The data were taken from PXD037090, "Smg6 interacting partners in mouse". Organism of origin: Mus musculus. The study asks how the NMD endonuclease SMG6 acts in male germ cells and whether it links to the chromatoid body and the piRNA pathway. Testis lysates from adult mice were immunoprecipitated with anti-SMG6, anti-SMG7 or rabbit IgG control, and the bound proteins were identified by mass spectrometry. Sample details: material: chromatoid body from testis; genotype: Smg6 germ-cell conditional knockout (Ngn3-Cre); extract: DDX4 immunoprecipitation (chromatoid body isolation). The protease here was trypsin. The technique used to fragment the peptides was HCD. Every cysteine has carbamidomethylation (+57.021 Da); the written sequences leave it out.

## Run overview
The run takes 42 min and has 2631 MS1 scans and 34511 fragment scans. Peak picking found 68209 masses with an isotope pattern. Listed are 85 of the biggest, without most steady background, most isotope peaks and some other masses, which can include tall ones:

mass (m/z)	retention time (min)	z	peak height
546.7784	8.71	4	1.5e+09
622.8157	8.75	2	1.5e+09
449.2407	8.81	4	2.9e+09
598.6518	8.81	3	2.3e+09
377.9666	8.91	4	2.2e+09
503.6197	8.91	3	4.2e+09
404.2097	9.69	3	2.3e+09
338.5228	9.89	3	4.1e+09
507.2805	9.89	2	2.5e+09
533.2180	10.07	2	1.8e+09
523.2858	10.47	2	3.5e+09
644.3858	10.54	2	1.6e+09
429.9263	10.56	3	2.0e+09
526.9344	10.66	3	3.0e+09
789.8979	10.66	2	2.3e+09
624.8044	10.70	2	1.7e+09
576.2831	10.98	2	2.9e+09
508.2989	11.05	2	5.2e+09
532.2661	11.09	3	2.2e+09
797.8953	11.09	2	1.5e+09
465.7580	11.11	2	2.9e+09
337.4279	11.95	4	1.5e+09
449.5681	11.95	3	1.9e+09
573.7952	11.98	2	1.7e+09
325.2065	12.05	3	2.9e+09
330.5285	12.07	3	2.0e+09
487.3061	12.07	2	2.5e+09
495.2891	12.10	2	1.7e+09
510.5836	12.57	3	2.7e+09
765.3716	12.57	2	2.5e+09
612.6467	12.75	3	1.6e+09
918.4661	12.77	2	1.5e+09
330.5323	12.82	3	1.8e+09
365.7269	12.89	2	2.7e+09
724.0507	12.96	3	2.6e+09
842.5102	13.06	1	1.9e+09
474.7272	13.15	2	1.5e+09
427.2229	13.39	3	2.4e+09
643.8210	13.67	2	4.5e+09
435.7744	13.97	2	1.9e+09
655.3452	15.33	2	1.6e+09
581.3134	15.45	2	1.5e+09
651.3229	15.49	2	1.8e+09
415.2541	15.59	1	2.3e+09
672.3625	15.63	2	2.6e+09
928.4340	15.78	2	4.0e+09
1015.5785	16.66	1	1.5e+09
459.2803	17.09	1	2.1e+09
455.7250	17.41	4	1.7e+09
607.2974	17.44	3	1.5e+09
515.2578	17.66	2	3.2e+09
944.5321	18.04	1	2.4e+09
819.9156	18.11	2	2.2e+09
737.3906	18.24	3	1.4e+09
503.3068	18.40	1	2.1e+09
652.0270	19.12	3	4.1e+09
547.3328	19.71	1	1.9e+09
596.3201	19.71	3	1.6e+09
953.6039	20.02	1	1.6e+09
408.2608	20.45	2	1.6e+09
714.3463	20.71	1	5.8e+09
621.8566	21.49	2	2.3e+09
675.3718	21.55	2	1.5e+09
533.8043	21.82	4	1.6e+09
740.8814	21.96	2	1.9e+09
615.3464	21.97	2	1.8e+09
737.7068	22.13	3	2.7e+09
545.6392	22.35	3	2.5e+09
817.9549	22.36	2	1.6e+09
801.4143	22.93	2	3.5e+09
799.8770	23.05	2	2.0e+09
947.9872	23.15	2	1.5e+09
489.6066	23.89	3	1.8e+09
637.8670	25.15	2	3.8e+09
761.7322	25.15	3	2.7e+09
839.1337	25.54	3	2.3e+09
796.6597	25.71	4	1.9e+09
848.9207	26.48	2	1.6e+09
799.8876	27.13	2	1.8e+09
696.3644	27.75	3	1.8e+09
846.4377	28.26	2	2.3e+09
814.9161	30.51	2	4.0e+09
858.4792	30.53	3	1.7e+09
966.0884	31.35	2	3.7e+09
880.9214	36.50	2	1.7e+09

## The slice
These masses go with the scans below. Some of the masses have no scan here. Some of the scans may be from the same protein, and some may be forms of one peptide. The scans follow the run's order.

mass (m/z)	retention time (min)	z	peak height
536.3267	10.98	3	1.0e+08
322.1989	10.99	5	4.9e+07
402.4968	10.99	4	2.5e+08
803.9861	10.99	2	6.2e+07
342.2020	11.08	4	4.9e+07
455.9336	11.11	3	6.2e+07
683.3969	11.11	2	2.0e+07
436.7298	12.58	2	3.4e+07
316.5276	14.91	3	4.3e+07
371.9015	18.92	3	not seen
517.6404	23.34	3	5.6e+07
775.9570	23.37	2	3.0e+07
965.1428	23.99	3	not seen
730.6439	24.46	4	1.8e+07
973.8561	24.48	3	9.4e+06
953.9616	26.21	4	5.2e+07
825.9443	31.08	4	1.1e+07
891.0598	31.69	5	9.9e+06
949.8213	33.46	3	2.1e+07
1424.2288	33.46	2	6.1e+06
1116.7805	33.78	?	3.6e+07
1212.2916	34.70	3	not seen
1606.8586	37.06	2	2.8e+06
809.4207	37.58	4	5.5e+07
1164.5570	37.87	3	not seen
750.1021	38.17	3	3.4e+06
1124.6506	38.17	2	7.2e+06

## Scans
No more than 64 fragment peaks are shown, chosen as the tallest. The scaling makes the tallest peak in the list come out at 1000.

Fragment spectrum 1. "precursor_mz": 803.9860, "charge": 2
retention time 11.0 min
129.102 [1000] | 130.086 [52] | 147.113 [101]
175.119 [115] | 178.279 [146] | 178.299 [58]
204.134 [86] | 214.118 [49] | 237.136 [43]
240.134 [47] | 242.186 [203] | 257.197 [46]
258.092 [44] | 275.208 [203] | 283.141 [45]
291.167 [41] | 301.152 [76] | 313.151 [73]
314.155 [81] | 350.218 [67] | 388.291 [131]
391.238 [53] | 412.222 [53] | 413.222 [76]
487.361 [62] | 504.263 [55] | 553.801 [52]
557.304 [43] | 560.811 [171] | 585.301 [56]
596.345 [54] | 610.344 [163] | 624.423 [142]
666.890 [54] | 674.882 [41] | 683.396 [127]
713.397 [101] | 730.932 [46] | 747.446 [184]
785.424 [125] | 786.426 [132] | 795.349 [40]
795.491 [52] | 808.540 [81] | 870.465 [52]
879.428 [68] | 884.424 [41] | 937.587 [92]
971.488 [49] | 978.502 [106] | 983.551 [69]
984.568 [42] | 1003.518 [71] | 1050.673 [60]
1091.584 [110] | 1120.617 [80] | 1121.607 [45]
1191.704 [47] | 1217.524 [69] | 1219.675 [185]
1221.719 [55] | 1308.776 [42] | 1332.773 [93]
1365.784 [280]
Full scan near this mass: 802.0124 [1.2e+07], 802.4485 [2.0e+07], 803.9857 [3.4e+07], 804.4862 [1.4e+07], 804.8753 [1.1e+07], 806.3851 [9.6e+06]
Sequence: LKGSGNLEAIHVIKK
Confidence: near certain, 99%
Source protein: T-complex protein 1 subunit beta (Cct2, P80314)
Interpreted peaks: y1-H2O 129.102 | y1-NH3 130.086 | y1 147.113 | internal-HV 237.136 | b2 242.186 | y2-H2O 257.197 | y2 275.208 | internal-IHV 350.218 | y3 388.291 | y4 487.361 | b6 557.304 | b11++ 560.811 | b12++ 610.344 | y5 624.423 | b13++ 666.890 | y13-NH3++ 674.882 | y13++ 683.396 | b14++ 730.932 | y14++ 747.446 | y7 808.540 | b9 870.465 | y8 937.587 | b10 983.551 | y9 1050.673 | b11 1120.617 | b12 1219.675 | y11 1221.719 | y12 1308.776 | b13 1332.773 | y13 1365.784

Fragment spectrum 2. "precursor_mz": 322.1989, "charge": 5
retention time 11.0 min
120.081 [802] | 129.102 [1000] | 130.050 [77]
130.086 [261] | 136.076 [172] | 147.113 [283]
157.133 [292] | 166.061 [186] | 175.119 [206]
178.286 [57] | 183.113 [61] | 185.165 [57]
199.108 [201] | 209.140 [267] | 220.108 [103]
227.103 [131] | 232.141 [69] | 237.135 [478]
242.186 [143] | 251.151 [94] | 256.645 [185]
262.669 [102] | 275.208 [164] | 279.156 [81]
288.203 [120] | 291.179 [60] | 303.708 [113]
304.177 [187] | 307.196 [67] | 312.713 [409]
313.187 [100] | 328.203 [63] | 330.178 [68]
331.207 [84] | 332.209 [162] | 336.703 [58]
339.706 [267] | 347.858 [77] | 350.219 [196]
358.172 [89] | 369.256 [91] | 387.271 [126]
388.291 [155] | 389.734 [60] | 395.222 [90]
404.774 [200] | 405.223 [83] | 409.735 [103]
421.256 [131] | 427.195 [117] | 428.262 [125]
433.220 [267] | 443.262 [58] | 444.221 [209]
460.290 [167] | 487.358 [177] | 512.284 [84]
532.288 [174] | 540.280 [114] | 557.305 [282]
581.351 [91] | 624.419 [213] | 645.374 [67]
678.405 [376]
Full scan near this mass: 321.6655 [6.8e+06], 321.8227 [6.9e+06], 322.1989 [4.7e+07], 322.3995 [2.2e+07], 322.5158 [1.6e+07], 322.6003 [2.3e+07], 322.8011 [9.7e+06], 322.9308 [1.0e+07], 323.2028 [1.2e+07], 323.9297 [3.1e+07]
Same neutral mass as scan 1, at another charge and at about the same time. The peaks in common include scan 1's b2, b6, y1, y2, y3, y4 and y5.
Sequence: LKGSGNLEAIHVIKK
Confidence: near certain, 99%
Source protein: T-complex protein 1 subunit beta (Cct2, P80314)
Interpreted peaks: y1-H2O 129.102 | y1-NH3 130.086 | y1 147.113 | b2 242.186 | y2 275.208 | b6++ 279.156 | y5++ 312.713 | internal-KGSG 330.178 | internal-IHV 350.219 | y6++ 369.256 | y3 388.291 | y7++ 404.774 | internal-AIHV 421.256 | b5 443.262 | y8-H2O++ 460.290 | y4 487.358 | b6-NH3 540.280 | b6 557.305 | y5 624.419

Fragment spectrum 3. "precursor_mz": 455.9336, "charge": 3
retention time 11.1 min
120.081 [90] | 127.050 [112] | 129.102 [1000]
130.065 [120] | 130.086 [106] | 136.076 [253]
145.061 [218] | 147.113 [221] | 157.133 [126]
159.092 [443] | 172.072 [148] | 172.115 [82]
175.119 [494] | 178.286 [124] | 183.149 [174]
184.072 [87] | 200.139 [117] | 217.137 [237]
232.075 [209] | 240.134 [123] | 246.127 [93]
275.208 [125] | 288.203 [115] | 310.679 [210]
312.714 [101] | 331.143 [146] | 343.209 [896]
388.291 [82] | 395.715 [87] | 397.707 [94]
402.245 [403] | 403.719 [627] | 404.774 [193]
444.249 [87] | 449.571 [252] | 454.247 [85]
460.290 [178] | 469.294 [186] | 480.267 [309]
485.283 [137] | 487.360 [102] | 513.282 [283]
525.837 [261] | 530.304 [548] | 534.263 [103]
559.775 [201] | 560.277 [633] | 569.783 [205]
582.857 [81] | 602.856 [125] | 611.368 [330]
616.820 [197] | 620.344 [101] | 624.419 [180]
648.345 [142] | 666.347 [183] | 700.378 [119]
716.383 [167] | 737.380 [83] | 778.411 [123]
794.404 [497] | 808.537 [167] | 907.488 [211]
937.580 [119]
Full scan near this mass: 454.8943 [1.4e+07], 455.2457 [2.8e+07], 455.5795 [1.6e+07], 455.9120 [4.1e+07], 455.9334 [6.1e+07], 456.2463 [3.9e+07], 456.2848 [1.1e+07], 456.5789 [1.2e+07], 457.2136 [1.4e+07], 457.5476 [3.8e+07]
Against scan 1, this peptide measures about 241.18 Da lighter. Recurring here: that scan's y1, y2, y3, y4, y5, y7 and y8.
Sequence: GSGNLEAIHVIKK
Confidence: near certain, 99%
Source protein: T-complex protein 1 subunit beta (Cct2, P80314)
Interpreted peaks: b2-H2O 127.050 | y1-H2O 129.102 | y1-NH3 130.086 | b2 145.061 | y1 147.113 | b3-H2O 184.072 | y2 275.208 | y5++ 312.714 | y3 388.291 | y7++ 404.774 | y8-H2O++ 460.290 | y8++ 469.294 | y4 487.360 | y9++ 525.837 | y10++ 582.857 | y11-NH3++ 602.856 | y11++ 611.368 | y5 624.419 | y7 808.537 | y8 937.580
Looks chimeric with: KVACIGAWHPAR [z=3] - y1 175.119 | y3 343.209 | y4 480.267 | y5 666.347 | b7 700.378 | y6 737.380 | y7 794.404 | y8 907.488

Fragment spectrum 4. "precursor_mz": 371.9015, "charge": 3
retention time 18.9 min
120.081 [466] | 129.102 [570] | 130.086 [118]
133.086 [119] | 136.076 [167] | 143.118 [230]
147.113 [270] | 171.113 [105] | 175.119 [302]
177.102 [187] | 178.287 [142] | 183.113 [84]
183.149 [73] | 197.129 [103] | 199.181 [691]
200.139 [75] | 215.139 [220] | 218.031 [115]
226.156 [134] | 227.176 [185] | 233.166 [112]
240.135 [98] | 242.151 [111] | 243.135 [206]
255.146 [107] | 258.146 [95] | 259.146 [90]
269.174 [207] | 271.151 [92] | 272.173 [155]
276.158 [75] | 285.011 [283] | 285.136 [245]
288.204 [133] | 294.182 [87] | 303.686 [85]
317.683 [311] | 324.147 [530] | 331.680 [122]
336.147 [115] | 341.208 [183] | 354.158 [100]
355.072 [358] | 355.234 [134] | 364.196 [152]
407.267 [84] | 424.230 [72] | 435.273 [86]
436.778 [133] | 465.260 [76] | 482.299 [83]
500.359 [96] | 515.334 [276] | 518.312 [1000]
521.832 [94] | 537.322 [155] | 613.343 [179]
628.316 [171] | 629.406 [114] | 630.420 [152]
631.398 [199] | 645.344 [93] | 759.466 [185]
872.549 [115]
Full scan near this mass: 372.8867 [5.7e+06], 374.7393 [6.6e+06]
Sequence: AGLLELKIEK
Confidence: very likely, 90%
Source protein: Tax1-binding protein 1 homolog (Tax1bp1, Q3UKC1)
Interpreted peaks: y1-H2O 129.102 | y1-NH3 130.086 | y1 147.113 | b3 242.151 | y2-H2O 258.146 | y2 276.158 | b4 355.234 | y7++ 436.778 | y9++ 521.832 | y5 630.420 | y6 759.466 | y7 872.549

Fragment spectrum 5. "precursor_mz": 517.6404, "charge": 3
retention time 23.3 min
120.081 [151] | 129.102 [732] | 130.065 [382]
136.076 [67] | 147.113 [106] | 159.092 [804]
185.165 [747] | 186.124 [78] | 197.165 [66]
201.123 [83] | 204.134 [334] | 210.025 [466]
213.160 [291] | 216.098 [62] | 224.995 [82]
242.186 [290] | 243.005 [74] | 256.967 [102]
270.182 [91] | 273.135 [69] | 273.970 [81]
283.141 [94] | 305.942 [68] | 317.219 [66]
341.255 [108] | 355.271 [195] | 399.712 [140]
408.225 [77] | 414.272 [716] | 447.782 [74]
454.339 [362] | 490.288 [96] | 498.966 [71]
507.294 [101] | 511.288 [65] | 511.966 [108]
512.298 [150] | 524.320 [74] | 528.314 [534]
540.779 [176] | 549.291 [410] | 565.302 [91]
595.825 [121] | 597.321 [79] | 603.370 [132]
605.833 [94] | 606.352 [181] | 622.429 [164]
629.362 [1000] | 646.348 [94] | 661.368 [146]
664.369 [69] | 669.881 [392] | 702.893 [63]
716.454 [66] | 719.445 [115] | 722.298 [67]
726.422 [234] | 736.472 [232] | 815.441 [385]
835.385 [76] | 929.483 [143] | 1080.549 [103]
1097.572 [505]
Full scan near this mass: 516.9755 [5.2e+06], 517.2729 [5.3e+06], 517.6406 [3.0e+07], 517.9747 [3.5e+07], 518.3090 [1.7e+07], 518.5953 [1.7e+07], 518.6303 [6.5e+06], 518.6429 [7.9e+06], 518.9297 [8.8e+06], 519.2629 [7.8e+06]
Sequence: VLKIPANWTNPLGK
Confidence: near certain, 99%
Source protein: Tripeptidyl-peptidase 2 (Tpp2, Q64514)
Interpreted peaks: y1-H2O 129.102 | y1 147.113 | Imm-W 159.092 | a2 185.165 | y2-H2O 186.124 | y2 204.134 | b2 213.160 | internal-TN 216.098 | internal-LK 242.186 | internal-PAN 283.141 | y3 317.219 | b3 341.255 | internal-LKI 355.271 | y7-NH3++ 399.712 | y7++ 408.225 | y4 414.272 | b4 454.339 | y5-NH3 511.288 | parent-NH3+++ 511.966 | b9++ 512.298 | y5 528.314 | y10-NH3++ 540.779 | y10++ 549.291 | y11-NH3++ 597.321 | y11++ 605.833 | b6 622.429 | y6 629.362 | y12-NH3++ 661.368 | y12++ 669.881 | b7-NH3 719.445 | y13++ 726.422 | b7 736.472 | y7 815.441 | y8 929.483 | y10-NH3 1080.549 | y10 1097.572

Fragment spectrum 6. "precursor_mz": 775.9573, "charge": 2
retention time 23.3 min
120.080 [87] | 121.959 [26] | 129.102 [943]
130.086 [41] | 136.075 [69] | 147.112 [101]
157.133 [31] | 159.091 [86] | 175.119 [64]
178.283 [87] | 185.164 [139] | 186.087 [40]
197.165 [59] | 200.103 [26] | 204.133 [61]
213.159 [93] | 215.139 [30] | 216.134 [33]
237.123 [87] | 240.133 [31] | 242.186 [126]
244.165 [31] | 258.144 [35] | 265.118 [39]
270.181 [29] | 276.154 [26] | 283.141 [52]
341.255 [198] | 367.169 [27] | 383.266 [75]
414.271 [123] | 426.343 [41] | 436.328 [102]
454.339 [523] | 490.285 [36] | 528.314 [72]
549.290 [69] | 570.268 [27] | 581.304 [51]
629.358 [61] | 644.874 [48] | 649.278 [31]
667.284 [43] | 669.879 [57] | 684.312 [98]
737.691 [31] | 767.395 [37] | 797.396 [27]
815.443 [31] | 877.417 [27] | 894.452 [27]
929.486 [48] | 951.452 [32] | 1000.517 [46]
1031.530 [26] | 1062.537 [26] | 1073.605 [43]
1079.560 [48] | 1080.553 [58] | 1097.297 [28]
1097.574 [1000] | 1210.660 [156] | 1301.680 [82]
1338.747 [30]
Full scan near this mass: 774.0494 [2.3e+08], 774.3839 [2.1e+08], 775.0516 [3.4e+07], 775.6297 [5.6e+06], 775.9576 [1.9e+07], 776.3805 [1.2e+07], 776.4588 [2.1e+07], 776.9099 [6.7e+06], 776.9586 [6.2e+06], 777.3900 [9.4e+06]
Same neutral mass as scan 5, in a different charge state and at about the same time. Recurring here: that scan's y4, y5, y6, y7, y8, y10, y10++ and y12++.
Sequence: VLKIPANWTNPLGK
Confidence: near certain, 99%
Source protein: Tripeptidyl-peptidase 2 (Tpp2, Q64514)
Interpreted peaks: y1-H2O 129.102 | y1-NH3 130.086 | y1 147.112 | Imm-W 159.091 | a2 185.164 | internal-AN 186.087 | y2 204.133 | b2 213.159 | internal-LK 242.186 | internal-PAN 283.141 | b3 341.255 | y4 414.271 | a4 426.343 | b4-H2O 436.328 | b4 454.339 | y5 528.314 | y10++ 549.290 | internal-PANWT 570.268 | y6 629.358 | y12++ 669.879 | internal-PANWTN 684.312 | y7 815.443 | y8 929.486 | y9 1000.517 | y10-H2O 1079.560 | y10-NH3 1080.553 | y10 1097.574 | y11 1210.660 | y12 1338.747

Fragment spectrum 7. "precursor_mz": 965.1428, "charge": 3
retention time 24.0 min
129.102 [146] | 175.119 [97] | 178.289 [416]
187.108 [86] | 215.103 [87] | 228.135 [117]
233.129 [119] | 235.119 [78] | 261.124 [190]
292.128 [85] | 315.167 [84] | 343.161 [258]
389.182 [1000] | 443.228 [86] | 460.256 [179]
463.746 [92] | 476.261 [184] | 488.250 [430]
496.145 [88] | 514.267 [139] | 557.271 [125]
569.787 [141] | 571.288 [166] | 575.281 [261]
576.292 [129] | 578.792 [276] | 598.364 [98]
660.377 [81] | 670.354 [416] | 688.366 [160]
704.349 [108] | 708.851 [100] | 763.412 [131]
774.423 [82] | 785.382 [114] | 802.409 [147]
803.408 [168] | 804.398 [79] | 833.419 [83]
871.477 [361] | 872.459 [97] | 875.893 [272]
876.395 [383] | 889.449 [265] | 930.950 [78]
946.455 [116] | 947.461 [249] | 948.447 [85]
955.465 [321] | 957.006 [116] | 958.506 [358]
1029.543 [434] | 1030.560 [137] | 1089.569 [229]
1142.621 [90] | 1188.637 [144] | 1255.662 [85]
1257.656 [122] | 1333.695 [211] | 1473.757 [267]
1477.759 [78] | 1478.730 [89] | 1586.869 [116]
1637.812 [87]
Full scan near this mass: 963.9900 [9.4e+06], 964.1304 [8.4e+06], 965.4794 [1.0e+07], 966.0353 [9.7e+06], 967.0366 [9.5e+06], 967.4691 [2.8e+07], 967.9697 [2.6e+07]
Sequence: GLREGLHYTEVCGYDIASPNAGPLFR with an M+1 precursor
Confidence: near certain, 99%
Source protein: Tripeptidyl-peptidase 2 (Tpp2, Q64514)
Interpreted peaks: y1 175.119 | b8++ 463.746 | internal-CGYD 496.145 | b9++ 514.267 | b10-H2O++ 569.787 | b10++ 578.792 | y6 660.377 | b7 763.412 | y7 774.423 | y8 871.477 | b15++ 875.893 | b15++ iso1 876.395 | y9 958.506 | y10 1029.543 | y11 1142.621 | y12 1257.656 | y14 1477.759

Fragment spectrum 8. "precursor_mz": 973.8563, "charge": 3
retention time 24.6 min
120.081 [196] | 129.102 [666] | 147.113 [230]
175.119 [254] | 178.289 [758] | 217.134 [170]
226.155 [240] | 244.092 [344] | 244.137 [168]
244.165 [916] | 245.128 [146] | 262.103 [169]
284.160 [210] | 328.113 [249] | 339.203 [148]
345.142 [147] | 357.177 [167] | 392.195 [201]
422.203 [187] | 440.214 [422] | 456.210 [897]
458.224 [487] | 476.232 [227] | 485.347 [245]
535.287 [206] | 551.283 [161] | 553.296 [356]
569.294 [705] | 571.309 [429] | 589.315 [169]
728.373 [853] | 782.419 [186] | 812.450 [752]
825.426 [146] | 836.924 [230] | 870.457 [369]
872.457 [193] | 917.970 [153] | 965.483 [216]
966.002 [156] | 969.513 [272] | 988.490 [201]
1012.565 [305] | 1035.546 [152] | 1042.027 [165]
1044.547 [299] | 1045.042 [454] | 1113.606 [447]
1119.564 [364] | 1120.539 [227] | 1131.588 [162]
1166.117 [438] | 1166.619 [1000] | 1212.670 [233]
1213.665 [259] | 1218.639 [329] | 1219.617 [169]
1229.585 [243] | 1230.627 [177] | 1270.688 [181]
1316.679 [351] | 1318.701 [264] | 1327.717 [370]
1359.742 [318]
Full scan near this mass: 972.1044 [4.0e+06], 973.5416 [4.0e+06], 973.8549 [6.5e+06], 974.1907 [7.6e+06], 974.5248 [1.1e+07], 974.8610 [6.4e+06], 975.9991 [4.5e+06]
Sequence: SSSLTLPPKYNQPFFVTSLPDDKIPK
Confidence: very likely, 90%
Source protein: Tripeptidyl-peptidase 2 (Tpp2, Q64514)
Interpreted peaks: Imm-F 120.081 | y1-H2O 129.102 | y1 147.113 | y2-H2O 226.155 | b3-H2O 244.092 | y2 244.165 | b3 262.103 | internal-PDD 328.113 | b4-H2O 357.177 | internal-PFF 392.195 | internal-PDDK 456.210 | b5-H2O 458.224 | b5 476.232 | y4 485.347 | internal-PDDKI 569.294 | b6-H2O 571.309 | b6 589.315 | internal-PPKYNQ 728.373 | y7 812.450 | y9 1012.565 | y10 1113.606 | y20++ 1166.117 | y20++ iso1 1166.619 | y11 1212.670 | y21-H2O++ 1213.665 | b12 1316.679 | y12 1359.742

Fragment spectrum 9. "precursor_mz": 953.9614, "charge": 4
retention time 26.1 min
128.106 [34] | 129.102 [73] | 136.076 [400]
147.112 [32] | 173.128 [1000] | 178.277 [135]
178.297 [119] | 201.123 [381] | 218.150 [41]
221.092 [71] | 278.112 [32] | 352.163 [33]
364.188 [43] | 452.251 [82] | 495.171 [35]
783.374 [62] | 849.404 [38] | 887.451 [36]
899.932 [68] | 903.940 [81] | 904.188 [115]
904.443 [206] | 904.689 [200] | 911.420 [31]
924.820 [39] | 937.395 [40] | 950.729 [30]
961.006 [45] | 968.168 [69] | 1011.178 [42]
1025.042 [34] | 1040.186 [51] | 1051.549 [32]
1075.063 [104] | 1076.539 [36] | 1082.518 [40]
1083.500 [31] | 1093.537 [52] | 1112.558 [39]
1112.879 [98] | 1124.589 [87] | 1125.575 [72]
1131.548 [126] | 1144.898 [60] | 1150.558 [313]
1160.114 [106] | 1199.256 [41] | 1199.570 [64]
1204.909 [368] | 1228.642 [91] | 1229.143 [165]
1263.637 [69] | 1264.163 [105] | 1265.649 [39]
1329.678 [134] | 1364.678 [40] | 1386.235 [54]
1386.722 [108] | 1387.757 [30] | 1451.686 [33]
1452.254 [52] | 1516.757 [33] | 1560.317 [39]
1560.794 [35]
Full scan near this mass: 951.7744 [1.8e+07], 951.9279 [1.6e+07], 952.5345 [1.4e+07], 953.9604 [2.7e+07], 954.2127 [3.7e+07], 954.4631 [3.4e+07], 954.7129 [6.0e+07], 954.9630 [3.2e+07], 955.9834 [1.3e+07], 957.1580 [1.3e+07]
Sequence: TVYGGGCSEMLMAHAVTQLANRTPGKEAVAMESFAK
Confidence: near certain, 99%
Source protein: T-complex protein 1 subunit beta (Cct2, P80314)
Interpreted peaks: y1-H2O 129.102 | Imm-Y 136.076 | y1 147.112 | a2 173.128 | b2 201.123 | y2 218.150 | internal-YG 221.092 | internal-YGG 278.112 | b3 364.188 | y4 452.251 | y7 783.374 | b24+++ 849.404 | y34++++ 903.940 | y34++++ iso1 904.188 | y34++++ iso2 904.443 | y34++++ iso3 904.689 | y27+++ 968.168 | y28+++ 1011.178 | y29+++ 1040.186 | y20++ 1075.063 | y10 1082.518 | y30+++ 1093.537 | y21++ 1124.589 | y32+++ 1131.548 | y33+++ 1150.558 | y22++ 1160.114 | y34+++ 1204.909 | y23++ 1228.642 | y23++ iso1 1229.143 | y24++ 1264.163 | y25++ 1329.678 | y13 1364.678 | y26++ 1386.235

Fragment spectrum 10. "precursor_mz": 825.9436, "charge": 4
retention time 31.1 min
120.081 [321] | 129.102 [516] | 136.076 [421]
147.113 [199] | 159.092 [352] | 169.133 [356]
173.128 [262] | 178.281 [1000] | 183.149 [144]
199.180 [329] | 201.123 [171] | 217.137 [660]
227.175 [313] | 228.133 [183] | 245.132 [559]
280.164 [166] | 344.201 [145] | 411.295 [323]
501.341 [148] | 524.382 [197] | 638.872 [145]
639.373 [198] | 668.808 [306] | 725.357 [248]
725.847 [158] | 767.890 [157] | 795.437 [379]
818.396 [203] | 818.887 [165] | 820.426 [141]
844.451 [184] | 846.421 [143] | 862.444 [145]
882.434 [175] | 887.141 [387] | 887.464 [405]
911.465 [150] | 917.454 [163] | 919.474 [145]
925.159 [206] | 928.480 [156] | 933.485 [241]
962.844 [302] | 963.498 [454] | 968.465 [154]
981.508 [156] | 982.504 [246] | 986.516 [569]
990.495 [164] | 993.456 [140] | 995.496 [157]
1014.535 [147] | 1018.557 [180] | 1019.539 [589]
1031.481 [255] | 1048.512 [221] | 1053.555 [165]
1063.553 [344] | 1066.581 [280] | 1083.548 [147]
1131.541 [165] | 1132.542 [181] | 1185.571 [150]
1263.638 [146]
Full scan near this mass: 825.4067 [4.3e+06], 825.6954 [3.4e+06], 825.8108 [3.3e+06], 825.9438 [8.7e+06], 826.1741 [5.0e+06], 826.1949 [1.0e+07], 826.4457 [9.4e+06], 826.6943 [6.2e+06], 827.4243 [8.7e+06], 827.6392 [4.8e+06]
Sequence: IMVANIEEVLQRGEALSALDSKANNLSSLSK
Confidence: toss-up, 60%
Alternative assignments: another sequence or form [toss-up, 40%]
Source protein: Vesicle-trafficking protein SEC22b (Sec22b, O08547), if the peptide is right
Interpreted peaks: y1-H2O 129.102 | y1 147.113 | a2 217.137 | b2 245.132 | b3 344.201 | y8-H2O 844.451 | b8-H2O 882.434 | y25+++ 887.141 | y9 933.485 | y27+++ 962.844 | b9-H2O 981.508 | b9-NH3 982.504 | y28+++ 986.516 | b19++ 1019.539 | y12 1263.638

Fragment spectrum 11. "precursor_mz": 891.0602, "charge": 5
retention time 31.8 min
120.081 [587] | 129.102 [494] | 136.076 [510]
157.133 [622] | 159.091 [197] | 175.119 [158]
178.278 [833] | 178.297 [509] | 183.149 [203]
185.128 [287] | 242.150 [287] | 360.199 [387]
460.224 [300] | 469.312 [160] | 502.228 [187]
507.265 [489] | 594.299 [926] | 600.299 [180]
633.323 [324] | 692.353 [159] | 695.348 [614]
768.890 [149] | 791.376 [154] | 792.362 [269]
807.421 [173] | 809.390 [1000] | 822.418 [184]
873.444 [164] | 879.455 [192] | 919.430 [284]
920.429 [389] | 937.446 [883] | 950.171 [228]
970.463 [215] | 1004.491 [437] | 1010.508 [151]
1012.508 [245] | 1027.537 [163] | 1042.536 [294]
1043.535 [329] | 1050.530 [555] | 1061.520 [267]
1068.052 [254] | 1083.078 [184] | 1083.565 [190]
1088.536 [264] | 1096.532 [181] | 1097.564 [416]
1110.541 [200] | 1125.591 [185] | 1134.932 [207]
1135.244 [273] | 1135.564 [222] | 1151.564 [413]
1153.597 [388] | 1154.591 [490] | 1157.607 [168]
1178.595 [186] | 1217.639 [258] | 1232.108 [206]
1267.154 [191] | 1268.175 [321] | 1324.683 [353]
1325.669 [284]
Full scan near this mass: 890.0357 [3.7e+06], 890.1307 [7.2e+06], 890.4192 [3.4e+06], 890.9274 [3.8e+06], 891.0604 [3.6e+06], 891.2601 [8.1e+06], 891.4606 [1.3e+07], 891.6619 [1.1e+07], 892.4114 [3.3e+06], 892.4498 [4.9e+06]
Sequence: ALENTAIKADNIEVFAQGHGIIQVDKAYDYLIQNTSFANR
Confidence: very likely, 90%
Source protein: Tripeptidyl-peptidase 2 (Tpp2, Q64514)
Interpreted peaks: Imm-F 120.081 | Imm-Y 136.076 | a2 157.133 | y1 175.119 | b2 185.128 | internal-IQ 242.150 | y3 360.199 | y8-H2O++ 460.224 | y4 507.265 | y5 594.299 | b6 600.299 | b13++ 692.353 | y6 695.348 | y7-H2O 791.376 | y7-NH3 792.362 | y7 809.390 | y8-H2O 919.430 | y8-NH3 920.429 | y8 937.446 | b10-NH3 1010.508 | b10 1027.537 | b29+++ 1042.536 | y9 1050.530 | b22++ 1153.597 | b23++ 1217.639 | b25++ 1324.683

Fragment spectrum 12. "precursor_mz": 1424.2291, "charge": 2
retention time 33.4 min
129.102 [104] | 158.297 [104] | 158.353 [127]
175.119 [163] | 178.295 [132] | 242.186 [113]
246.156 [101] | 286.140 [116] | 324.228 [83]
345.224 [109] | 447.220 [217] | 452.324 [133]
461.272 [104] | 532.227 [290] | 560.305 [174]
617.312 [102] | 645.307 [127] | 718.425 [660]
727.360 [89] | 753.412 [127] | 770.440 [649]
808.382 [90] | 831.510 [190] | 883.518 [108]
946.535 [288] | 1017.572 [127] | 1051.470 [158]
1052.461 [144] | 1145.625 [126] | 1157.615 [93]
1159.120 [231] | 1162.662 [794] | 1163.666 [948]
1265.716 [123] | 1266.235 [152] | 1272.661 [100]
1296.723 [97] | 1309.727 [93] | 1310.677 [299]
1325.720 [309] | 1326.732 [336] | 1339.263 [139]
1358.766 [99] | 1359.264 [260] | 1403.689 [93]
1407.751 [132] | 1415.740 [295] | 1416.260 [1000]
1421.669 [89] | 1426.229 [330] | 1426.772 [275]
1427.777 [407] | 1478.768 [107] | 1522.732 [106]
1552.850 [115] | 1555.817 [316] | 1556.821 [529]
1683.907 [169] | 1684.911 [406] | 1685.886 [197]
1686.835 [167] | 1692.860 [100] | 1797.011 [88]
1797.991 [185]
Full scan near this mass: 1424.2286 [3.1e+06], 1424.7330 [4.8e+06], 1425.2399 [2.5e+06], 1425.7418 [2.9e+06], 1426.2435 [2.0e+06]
Sequence: LDSTDIYNELKETYPAYLPLYVAR
Confidence: near certain, 99%
Source protein: Tripeptidyl-peptidase 2 (Tpp2, Q64514)
Interpreted peaks: y1 175.119 | y2 246.156 | internal-LPL 324.228 | y3 345.224 | b5 532.227 | a6 617.312 | b6 645.307 | y6 718.425 | b7 808.382 | y7 831.510 | b9 1051.470 | y10-NH3 1145.625 | y10 1162.662 | y10 iso1 1163.666 | y11 1325.720 | y11 iso1 1326.732 | b12-H2O 1403.689 | b12 1421.669 | y12 1426.772 | y12 iso1 1427.777 | b13 1522.732 | y13 1555.817 | y13 iso1 1556.821 | y14 1683.907 | y15 1797.011

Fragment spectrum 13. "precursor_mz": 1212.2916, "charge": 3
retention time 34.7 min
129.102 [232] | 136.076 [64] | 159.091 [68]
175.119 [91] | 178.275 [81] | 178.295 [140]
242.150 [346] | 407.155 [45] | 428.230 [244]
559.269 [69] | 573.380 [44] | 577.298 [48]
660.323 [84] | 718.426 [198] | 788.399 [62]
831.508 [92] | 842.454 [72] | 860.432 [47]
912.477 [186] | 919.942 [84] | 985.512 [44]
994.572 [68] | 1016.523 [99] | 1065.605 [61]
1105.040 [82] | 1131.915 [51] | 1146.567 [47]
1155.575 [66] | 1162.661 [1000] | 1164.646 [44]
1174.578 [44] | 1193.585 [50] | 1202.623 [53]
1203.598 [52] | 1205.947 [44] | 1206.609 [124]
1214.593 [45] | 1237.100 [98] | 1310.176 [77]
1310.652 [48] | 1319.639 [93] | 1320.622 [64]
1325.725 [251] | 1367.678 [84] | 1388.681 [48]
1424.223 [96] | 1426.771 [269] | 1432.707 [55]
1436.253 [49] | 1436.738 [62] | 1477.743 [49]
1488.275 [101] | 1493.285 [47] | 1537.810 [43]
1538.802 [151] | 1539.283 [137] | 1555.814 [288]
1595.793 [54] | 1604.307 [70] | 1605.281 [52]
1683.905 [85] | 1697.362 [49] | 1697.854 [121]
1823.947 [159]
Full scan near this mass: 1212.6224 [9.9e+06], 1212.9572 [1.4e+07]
Relative to scan 12, the neutral mass is about 787.41 Da heavier. Recurring here: scan 12's y1, y6, y7, y10, y11, y12, y13 and y14. Shifted by that mass: scan 12's b5 to 1319.639 (b11 here), b6 to 1432.707 (b12 here), b7 to 1595.793 (b13 here).
Sequence: IQWMTKLDSTDIYNELKETYPAYLPLYVAR
Confidence: near certain, 99%
Source protein: Tripeptidyl-peptidase 2 (Tpp2, Q64514)
Interpreted peaks: Imm-Y 136.076 | Imm-W 159.091 | y1 175.119 | b2 242.150 | internal-YNE 407.155 | b3 428.230 | b4 559.269 | b5 660.323 | y6 718.426 | b6 788.399 | y7 831.508 | y14++ 842.454 | b15++ 919.942 | y8 994.572 | b8 1016.523 | y9 1065.605 | b18++ 1105.040 | b19-H2O++ 1146.567 | b19++ 1155.575 | y10 1162.661 | parent-NH3+++ 1206.609 | b20++ 1237.100 | y22++ 1310.176 | b11 1319.639 | y11 1325.725 | y23++ 1367.678 | y24++ 1424.223 | y12 1426.771 | b12 1432.707 | y25++ 1488.275 | y13-H2O 1537.810 | y26++ 1538.802 | y13 1555.814 | b13 1595.793 | y27++ 1604.307 | y14 1683.905 | y28++ 1697.362 | y28++ iso1 1697.854

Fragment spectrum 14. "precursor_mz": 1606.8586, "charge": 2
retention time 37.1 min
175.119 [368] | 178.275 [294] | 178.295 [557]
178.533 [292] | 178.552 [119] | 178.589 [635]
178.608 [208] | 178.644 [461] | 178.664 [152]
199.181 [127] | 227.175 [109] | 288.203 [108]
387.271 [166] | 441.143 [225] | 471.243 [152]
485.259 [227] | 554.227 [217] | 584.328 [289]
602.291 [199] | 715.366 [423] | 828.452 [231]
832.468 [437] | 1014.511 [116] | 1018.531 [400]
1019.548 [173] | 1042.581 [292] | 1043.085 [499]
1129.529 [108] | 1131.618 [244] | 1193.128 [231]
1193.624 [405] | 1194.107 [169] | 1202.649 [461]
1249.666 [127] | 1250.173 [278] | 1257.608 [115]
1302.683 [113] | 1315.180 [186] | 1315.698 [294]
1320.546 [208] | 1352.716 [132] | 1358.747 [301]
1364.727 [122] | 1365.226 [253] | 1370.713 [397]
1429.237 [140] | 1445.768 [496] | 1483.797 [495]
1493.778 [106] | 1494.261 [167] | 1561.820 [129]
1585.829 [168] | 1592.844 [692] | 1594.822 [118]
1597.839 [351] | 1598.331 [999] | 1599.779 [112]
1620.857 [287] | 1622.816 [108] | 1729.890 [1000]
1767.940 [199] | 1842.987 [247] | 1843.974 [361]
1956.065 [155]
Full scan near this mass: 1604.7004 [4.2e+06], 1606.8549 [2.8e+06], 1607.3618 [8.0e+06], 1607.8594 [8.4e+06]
Sequence: LIEEVMIGEDKLIHFSGVALGEACTIVLR
Confidence: near certain, 99%
Source protein: T-complex protein 1 subunit beta (Cct2, P80314)
Interpreted peaks: y1 175.119 | a2 199.181 | b2 227.175 | y2 288.203 | y3 387.271 | internal-IEEV 471.243 | b4 485.259 | b5 584.328 | b6 715.366 | b7 828.452 | y7 832.468 | b9 1014.511 | y9 1018.531 | y19++ 1042.581 | y19++ iso1 1043.085 | b10 1129.529 | y10 1131.618 | y22++ 1193.128 | y22++ iso1 1193.624 | y11 1202.649 | y23++ 1249.666 | y23++ iso1 1250.173 | y24++ 1315.180 | b12-H2O 1352.716 | y13 1358.747 | y25++ 1364.727 | y25++ iso1 1365.226 | b12 1370.713 | y26++ 1429.237 | y14 1445.768 | b13 1483.797 | y27++ 1493.778 | y15 1592.844 | parent-H2O++ 1597.839 | parent-NH3++ 1598.331 | b14 1620.857 | y16 1729.890 | b15 1767.940 | y17 1842.987 | y18 1956.065

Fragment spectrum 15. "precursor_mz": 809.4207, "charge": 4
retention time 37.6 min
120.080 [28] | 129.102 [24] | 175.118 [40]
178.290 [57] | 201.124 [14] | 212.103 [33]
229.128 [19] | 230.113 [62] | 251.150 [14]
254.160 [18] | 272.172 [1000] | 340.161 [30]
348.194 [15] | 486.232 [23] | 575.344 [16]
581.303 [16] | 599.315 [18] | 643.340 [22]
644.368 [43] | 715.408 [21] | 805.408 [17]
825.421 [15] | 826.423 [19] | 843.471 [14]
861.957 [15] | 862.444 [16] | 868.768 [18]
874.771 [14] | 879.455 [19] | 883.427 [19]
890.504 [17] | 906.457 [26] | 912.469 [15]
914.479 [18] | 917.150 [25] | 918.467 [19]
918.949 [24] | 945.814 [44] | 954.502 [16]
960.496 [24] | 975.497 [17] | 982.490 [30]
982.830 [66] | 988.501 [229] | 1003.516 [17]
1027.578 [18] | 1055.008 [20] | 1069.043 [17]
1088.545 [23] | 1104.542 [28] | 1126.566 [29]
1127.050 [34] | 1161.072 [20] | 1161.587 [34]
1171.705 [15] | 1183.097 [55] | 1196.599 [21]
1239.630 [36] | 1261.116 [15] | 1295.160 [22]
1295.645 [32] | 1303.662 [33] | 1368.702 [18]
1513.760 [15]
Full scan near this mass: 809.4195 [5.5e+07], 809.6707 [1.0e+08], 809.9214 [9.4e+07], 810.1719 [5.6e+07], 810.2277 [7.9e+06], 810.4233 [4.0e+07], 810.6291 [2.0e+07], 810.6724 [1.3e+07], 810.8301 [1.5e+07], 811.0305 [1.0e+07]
Sequence: GATQQILDEAERSLHDALCVLAQTVKDPR
Confidence: very likely, 90%
Source protein: T-complex protein 1 subunit beta (Cct2, P80314)
Interpreted peaks: y1 175.118 | internal-SL 201.124 | b3-H2O 212.103 | b3 230.113 | internal-LH 251.150 | y2-H2O 254.160 | y2 272.172 | b4-H2O 340.161 | b5 486.232 | b6-H2O 581.303 | b6 599.315 | y6 715.408 | b15++ 825.421 | y7 843.471 | y15++ 861.957 | y23+++ 879.455 | y24+++ 917.150 | b27+++ 988.501 | y9 1027.578 | b19++ 1055.008 | b20++ 1104.542 | b21++ 1161.072 | b22++ 1196.599

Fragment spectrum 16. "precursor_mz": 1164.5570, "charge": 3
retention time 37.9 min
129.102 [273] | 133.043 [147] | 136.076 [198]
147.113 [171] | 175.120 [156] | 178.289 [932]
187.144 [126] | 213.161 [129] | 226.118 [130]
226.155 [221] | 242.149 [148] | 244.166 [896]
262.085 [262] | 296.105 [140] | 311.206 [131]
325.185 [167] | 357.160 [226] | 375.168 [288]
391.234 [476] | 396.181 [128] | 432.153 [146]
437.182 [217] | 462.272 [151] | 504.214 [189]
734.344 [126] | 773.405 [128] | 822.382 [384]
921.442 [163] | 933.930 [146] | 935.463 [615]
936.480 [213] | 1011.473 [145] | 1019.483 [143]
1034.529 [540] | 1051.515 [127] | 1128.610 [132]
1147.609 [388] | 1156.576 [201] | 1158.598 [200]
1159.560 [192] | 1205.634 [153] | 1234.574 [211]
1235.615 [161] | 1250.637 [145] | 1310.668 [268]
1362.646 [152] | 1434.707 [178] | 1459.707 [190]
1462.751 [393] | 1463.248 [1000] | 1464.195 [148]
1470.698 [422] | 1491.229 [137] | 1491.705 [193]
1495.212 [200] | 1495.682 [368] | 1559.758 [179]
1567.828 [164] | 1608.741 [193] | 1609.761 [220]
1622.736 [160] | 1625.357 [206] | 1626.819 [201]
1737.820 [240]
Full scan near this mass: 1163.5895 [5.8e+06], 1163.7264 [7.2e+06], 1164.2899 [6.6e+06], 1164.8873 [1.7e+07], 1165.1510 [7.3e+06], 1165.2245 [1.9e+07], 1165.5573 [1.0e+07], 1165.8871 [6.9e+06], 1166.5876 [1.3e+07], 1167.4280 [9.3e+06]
Sequence: CTLEAGAMTFHYIIEQGVCYLVLCEAAFPK
Confidence: near certain, 99%
Source protein: Vesicle-trafficking protein SEC22b (Sec22b, O08547)
Interpreted peaks: y1-H2O 129.102 | a1 133.043 | Imm-Y 136.076 | y1 147.113 | internal-LV 213.161 | y2-H2O 226.155 | y2 244.166 | b2 262.085 | b3-H2O 357.160 | b3 375.168 | y3 391.234 | internal-CEAA 432.153 | internal-CYL 437.182 | y4 462.272 | b4 504.214 | y7 822.382 | y16-NH3++ 933.930 | y8 935.463 | b18++ 1011.473 | y9 1034.529 | y10 1147.609 | y11 1310.668 | y12 1470.698 | b13 1495.682 | b14 1608.741 | y14-NH3 1609.761 | y14 1626.819 | b15 1737.820

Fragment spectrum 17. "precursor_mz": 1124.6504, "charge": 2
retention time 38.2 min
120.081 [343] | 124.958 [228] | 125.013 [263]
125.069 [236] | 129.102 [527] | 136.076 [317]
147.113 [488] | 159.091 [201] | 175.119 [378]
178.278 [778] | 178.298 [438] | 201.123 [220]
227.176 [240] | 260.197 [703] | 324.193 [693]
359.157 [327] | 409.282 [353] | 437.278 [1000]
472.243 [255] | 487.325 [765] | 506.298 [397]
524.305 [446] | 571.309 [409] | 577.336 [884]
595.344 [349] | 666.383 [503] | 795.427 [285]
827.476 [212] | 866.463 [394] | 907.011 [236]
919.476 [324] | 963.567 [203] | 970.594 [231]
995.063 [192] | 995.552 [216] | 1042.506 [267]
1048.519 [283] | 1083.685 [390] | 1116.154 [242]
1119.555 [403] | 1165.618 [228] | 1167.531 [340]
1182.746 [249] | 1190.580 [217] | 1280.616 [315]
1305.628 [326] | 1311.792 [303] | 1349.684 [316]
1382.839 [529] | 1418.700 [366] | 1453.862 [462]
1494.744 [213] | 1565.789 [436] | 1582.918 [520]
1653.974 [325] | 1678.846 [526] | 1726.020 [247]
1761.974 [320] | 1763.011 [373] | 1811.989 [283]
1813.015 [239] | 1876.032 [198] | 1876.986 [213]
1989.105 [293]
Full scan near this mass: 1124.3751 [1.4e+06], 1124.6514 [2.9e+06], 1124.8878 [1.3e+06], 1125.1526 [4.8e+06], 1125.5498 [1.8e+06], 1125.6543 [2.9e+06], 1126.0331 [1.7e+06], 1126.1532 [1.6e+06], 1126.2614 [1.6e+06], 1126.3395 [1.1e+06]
Sequence: [Gln->pyro-Glu]-QVLLSAAEAAEVILRVDNIIK
Confidence: near certain, 99%
Source protein: T-complex protein 1 subunit beta (Cct2, P80314)
Interpreted peaks: y1-H2O 129.102 | y1 147.113 | internal-LS 201.123 | internal-LL 227.176 | y2 260.197 | b3 324.193 | internal-SAAE 359.157 | a4 409.282 | b4 437.278 | y4 487.325 | b5-H2O 506.298 | b5 524.305 | b6-H2O 577.336 | b6 595.344 | b7 666.383 | b8 795.427 | y15++ 827.476 | b9 866.463 | b10-H2O 919.476 | y8 970.594 | b19++ 995.063 | b11-H2O 1048.519 | y9 1083.685 | parent-NH3++ 1116.154 | b12 1165.618 | y10 1182.746 | y11 1311.792 | y12 1382.839 | y13 1453.862 | y14 1582.918 | y15 1653.974 | b17 1761.974 | y17 1811.989 | b18 1876.032 | b19 1989.105

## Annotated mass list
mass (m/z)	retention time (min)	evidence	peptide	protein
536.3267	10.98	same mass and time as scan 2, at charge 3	LKGSGNLEAIHVIKK	Cct2
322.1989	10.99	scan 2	LKGSGNLEAIHVIKK	Cct2
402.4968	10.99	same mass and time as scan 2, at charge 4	LKGSGNLEAIHVIKK	Cct2
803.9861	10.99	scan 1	LKGSGNLEAIHVIKK	Cct2
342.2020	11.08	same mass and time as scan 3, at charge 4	GSGNLEAIHVIKK	Cct2
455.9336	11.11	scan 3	GSGNLEAIHVIKK	Cct2
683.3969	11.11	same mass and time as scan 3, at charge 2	GSGNLEAIHVIKK	Cct2
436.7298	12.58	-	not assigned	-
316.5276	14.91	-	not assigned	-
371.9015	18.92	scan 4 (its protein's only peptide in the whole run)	AGLLELKIEK	Tax1bp1 (rests on one peptide)
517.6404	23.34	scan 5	VLKIPANWTNPLGK	Tpp2
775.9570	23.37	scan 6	VLKIPANWTNPLGK	Tpp2
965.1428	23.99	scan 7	GLREGLHYTEVCGYDIASPNAGPLFR with an M+1 precursor	Tpp2
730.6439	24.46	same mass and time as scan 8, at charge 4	SSSLTLPPKYNQPFFVTSLPDDKIPK	Tpp2
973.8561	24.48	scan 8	SSSLTLPPKYNQPFFVTSLPDDKIPK	Tpp2
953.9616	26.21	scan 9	TVYGGGCSEMLMAHAVTQLANRTPGKEAVAMESFAK	Cct2
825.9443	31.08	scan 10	IMVANIEEVLQRGEALSALDSKANNLSSLSK (uncertain)	Sec22b, if the peptide is right
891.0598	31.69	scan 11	ALENTAIKADNIEVFAQGHGIIQVDKAYDYLIQNTSFANR	Tpp2
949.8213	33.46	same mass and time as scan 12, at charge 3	LDSTDIYNELKETYPAYLPLYVAR	Tpp2
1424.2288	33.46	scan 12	LDSTDIYNELKETYPAYLPLYVAR	Tpp2
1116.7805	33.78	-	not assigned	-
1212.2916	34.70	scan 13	IQWMTKLDSTDIYNELKETYPAYLPLYVAR	Tpp2
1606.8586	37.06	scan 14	LIEEVMIGEDKLIHFSGVALGEACTIVLR	Cct2
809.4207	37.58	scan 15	GATQQILDEAERSLHDALCVLAQTVKDPR	Cct2
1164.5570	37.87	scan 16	CTLEAGAMTFHYIIEQGVCYLVLCEAAFPK	Sec22b
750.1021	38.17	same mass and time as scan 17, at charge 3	[Gln->pyro-Glu]-QVLLSAAEAAEVILRVDNIIK	Cct2
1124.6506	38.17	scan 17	[Gln->pyro-Glu]-QVLLSAAEAAEVILRVDNIIK	Cct2

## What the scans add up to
- Scans 1, 2, 3, 9, 14, 15 and 17: 6 peptides of T-complex protein 1 subunit beta (Cct2, P80314). These scans cover residues 190-204, 348-441 and 502-522 of its 535 residues.
- Scans 5, 6, 7, 8, 11, 12 and 13: 6 peptides of Tripeptidyl-peptidase 2 (Tpp2, Q64514). These scans cover residues 96-109, 481-520, 603-628, 936-961 and 1043-1072 of its 1262 residues.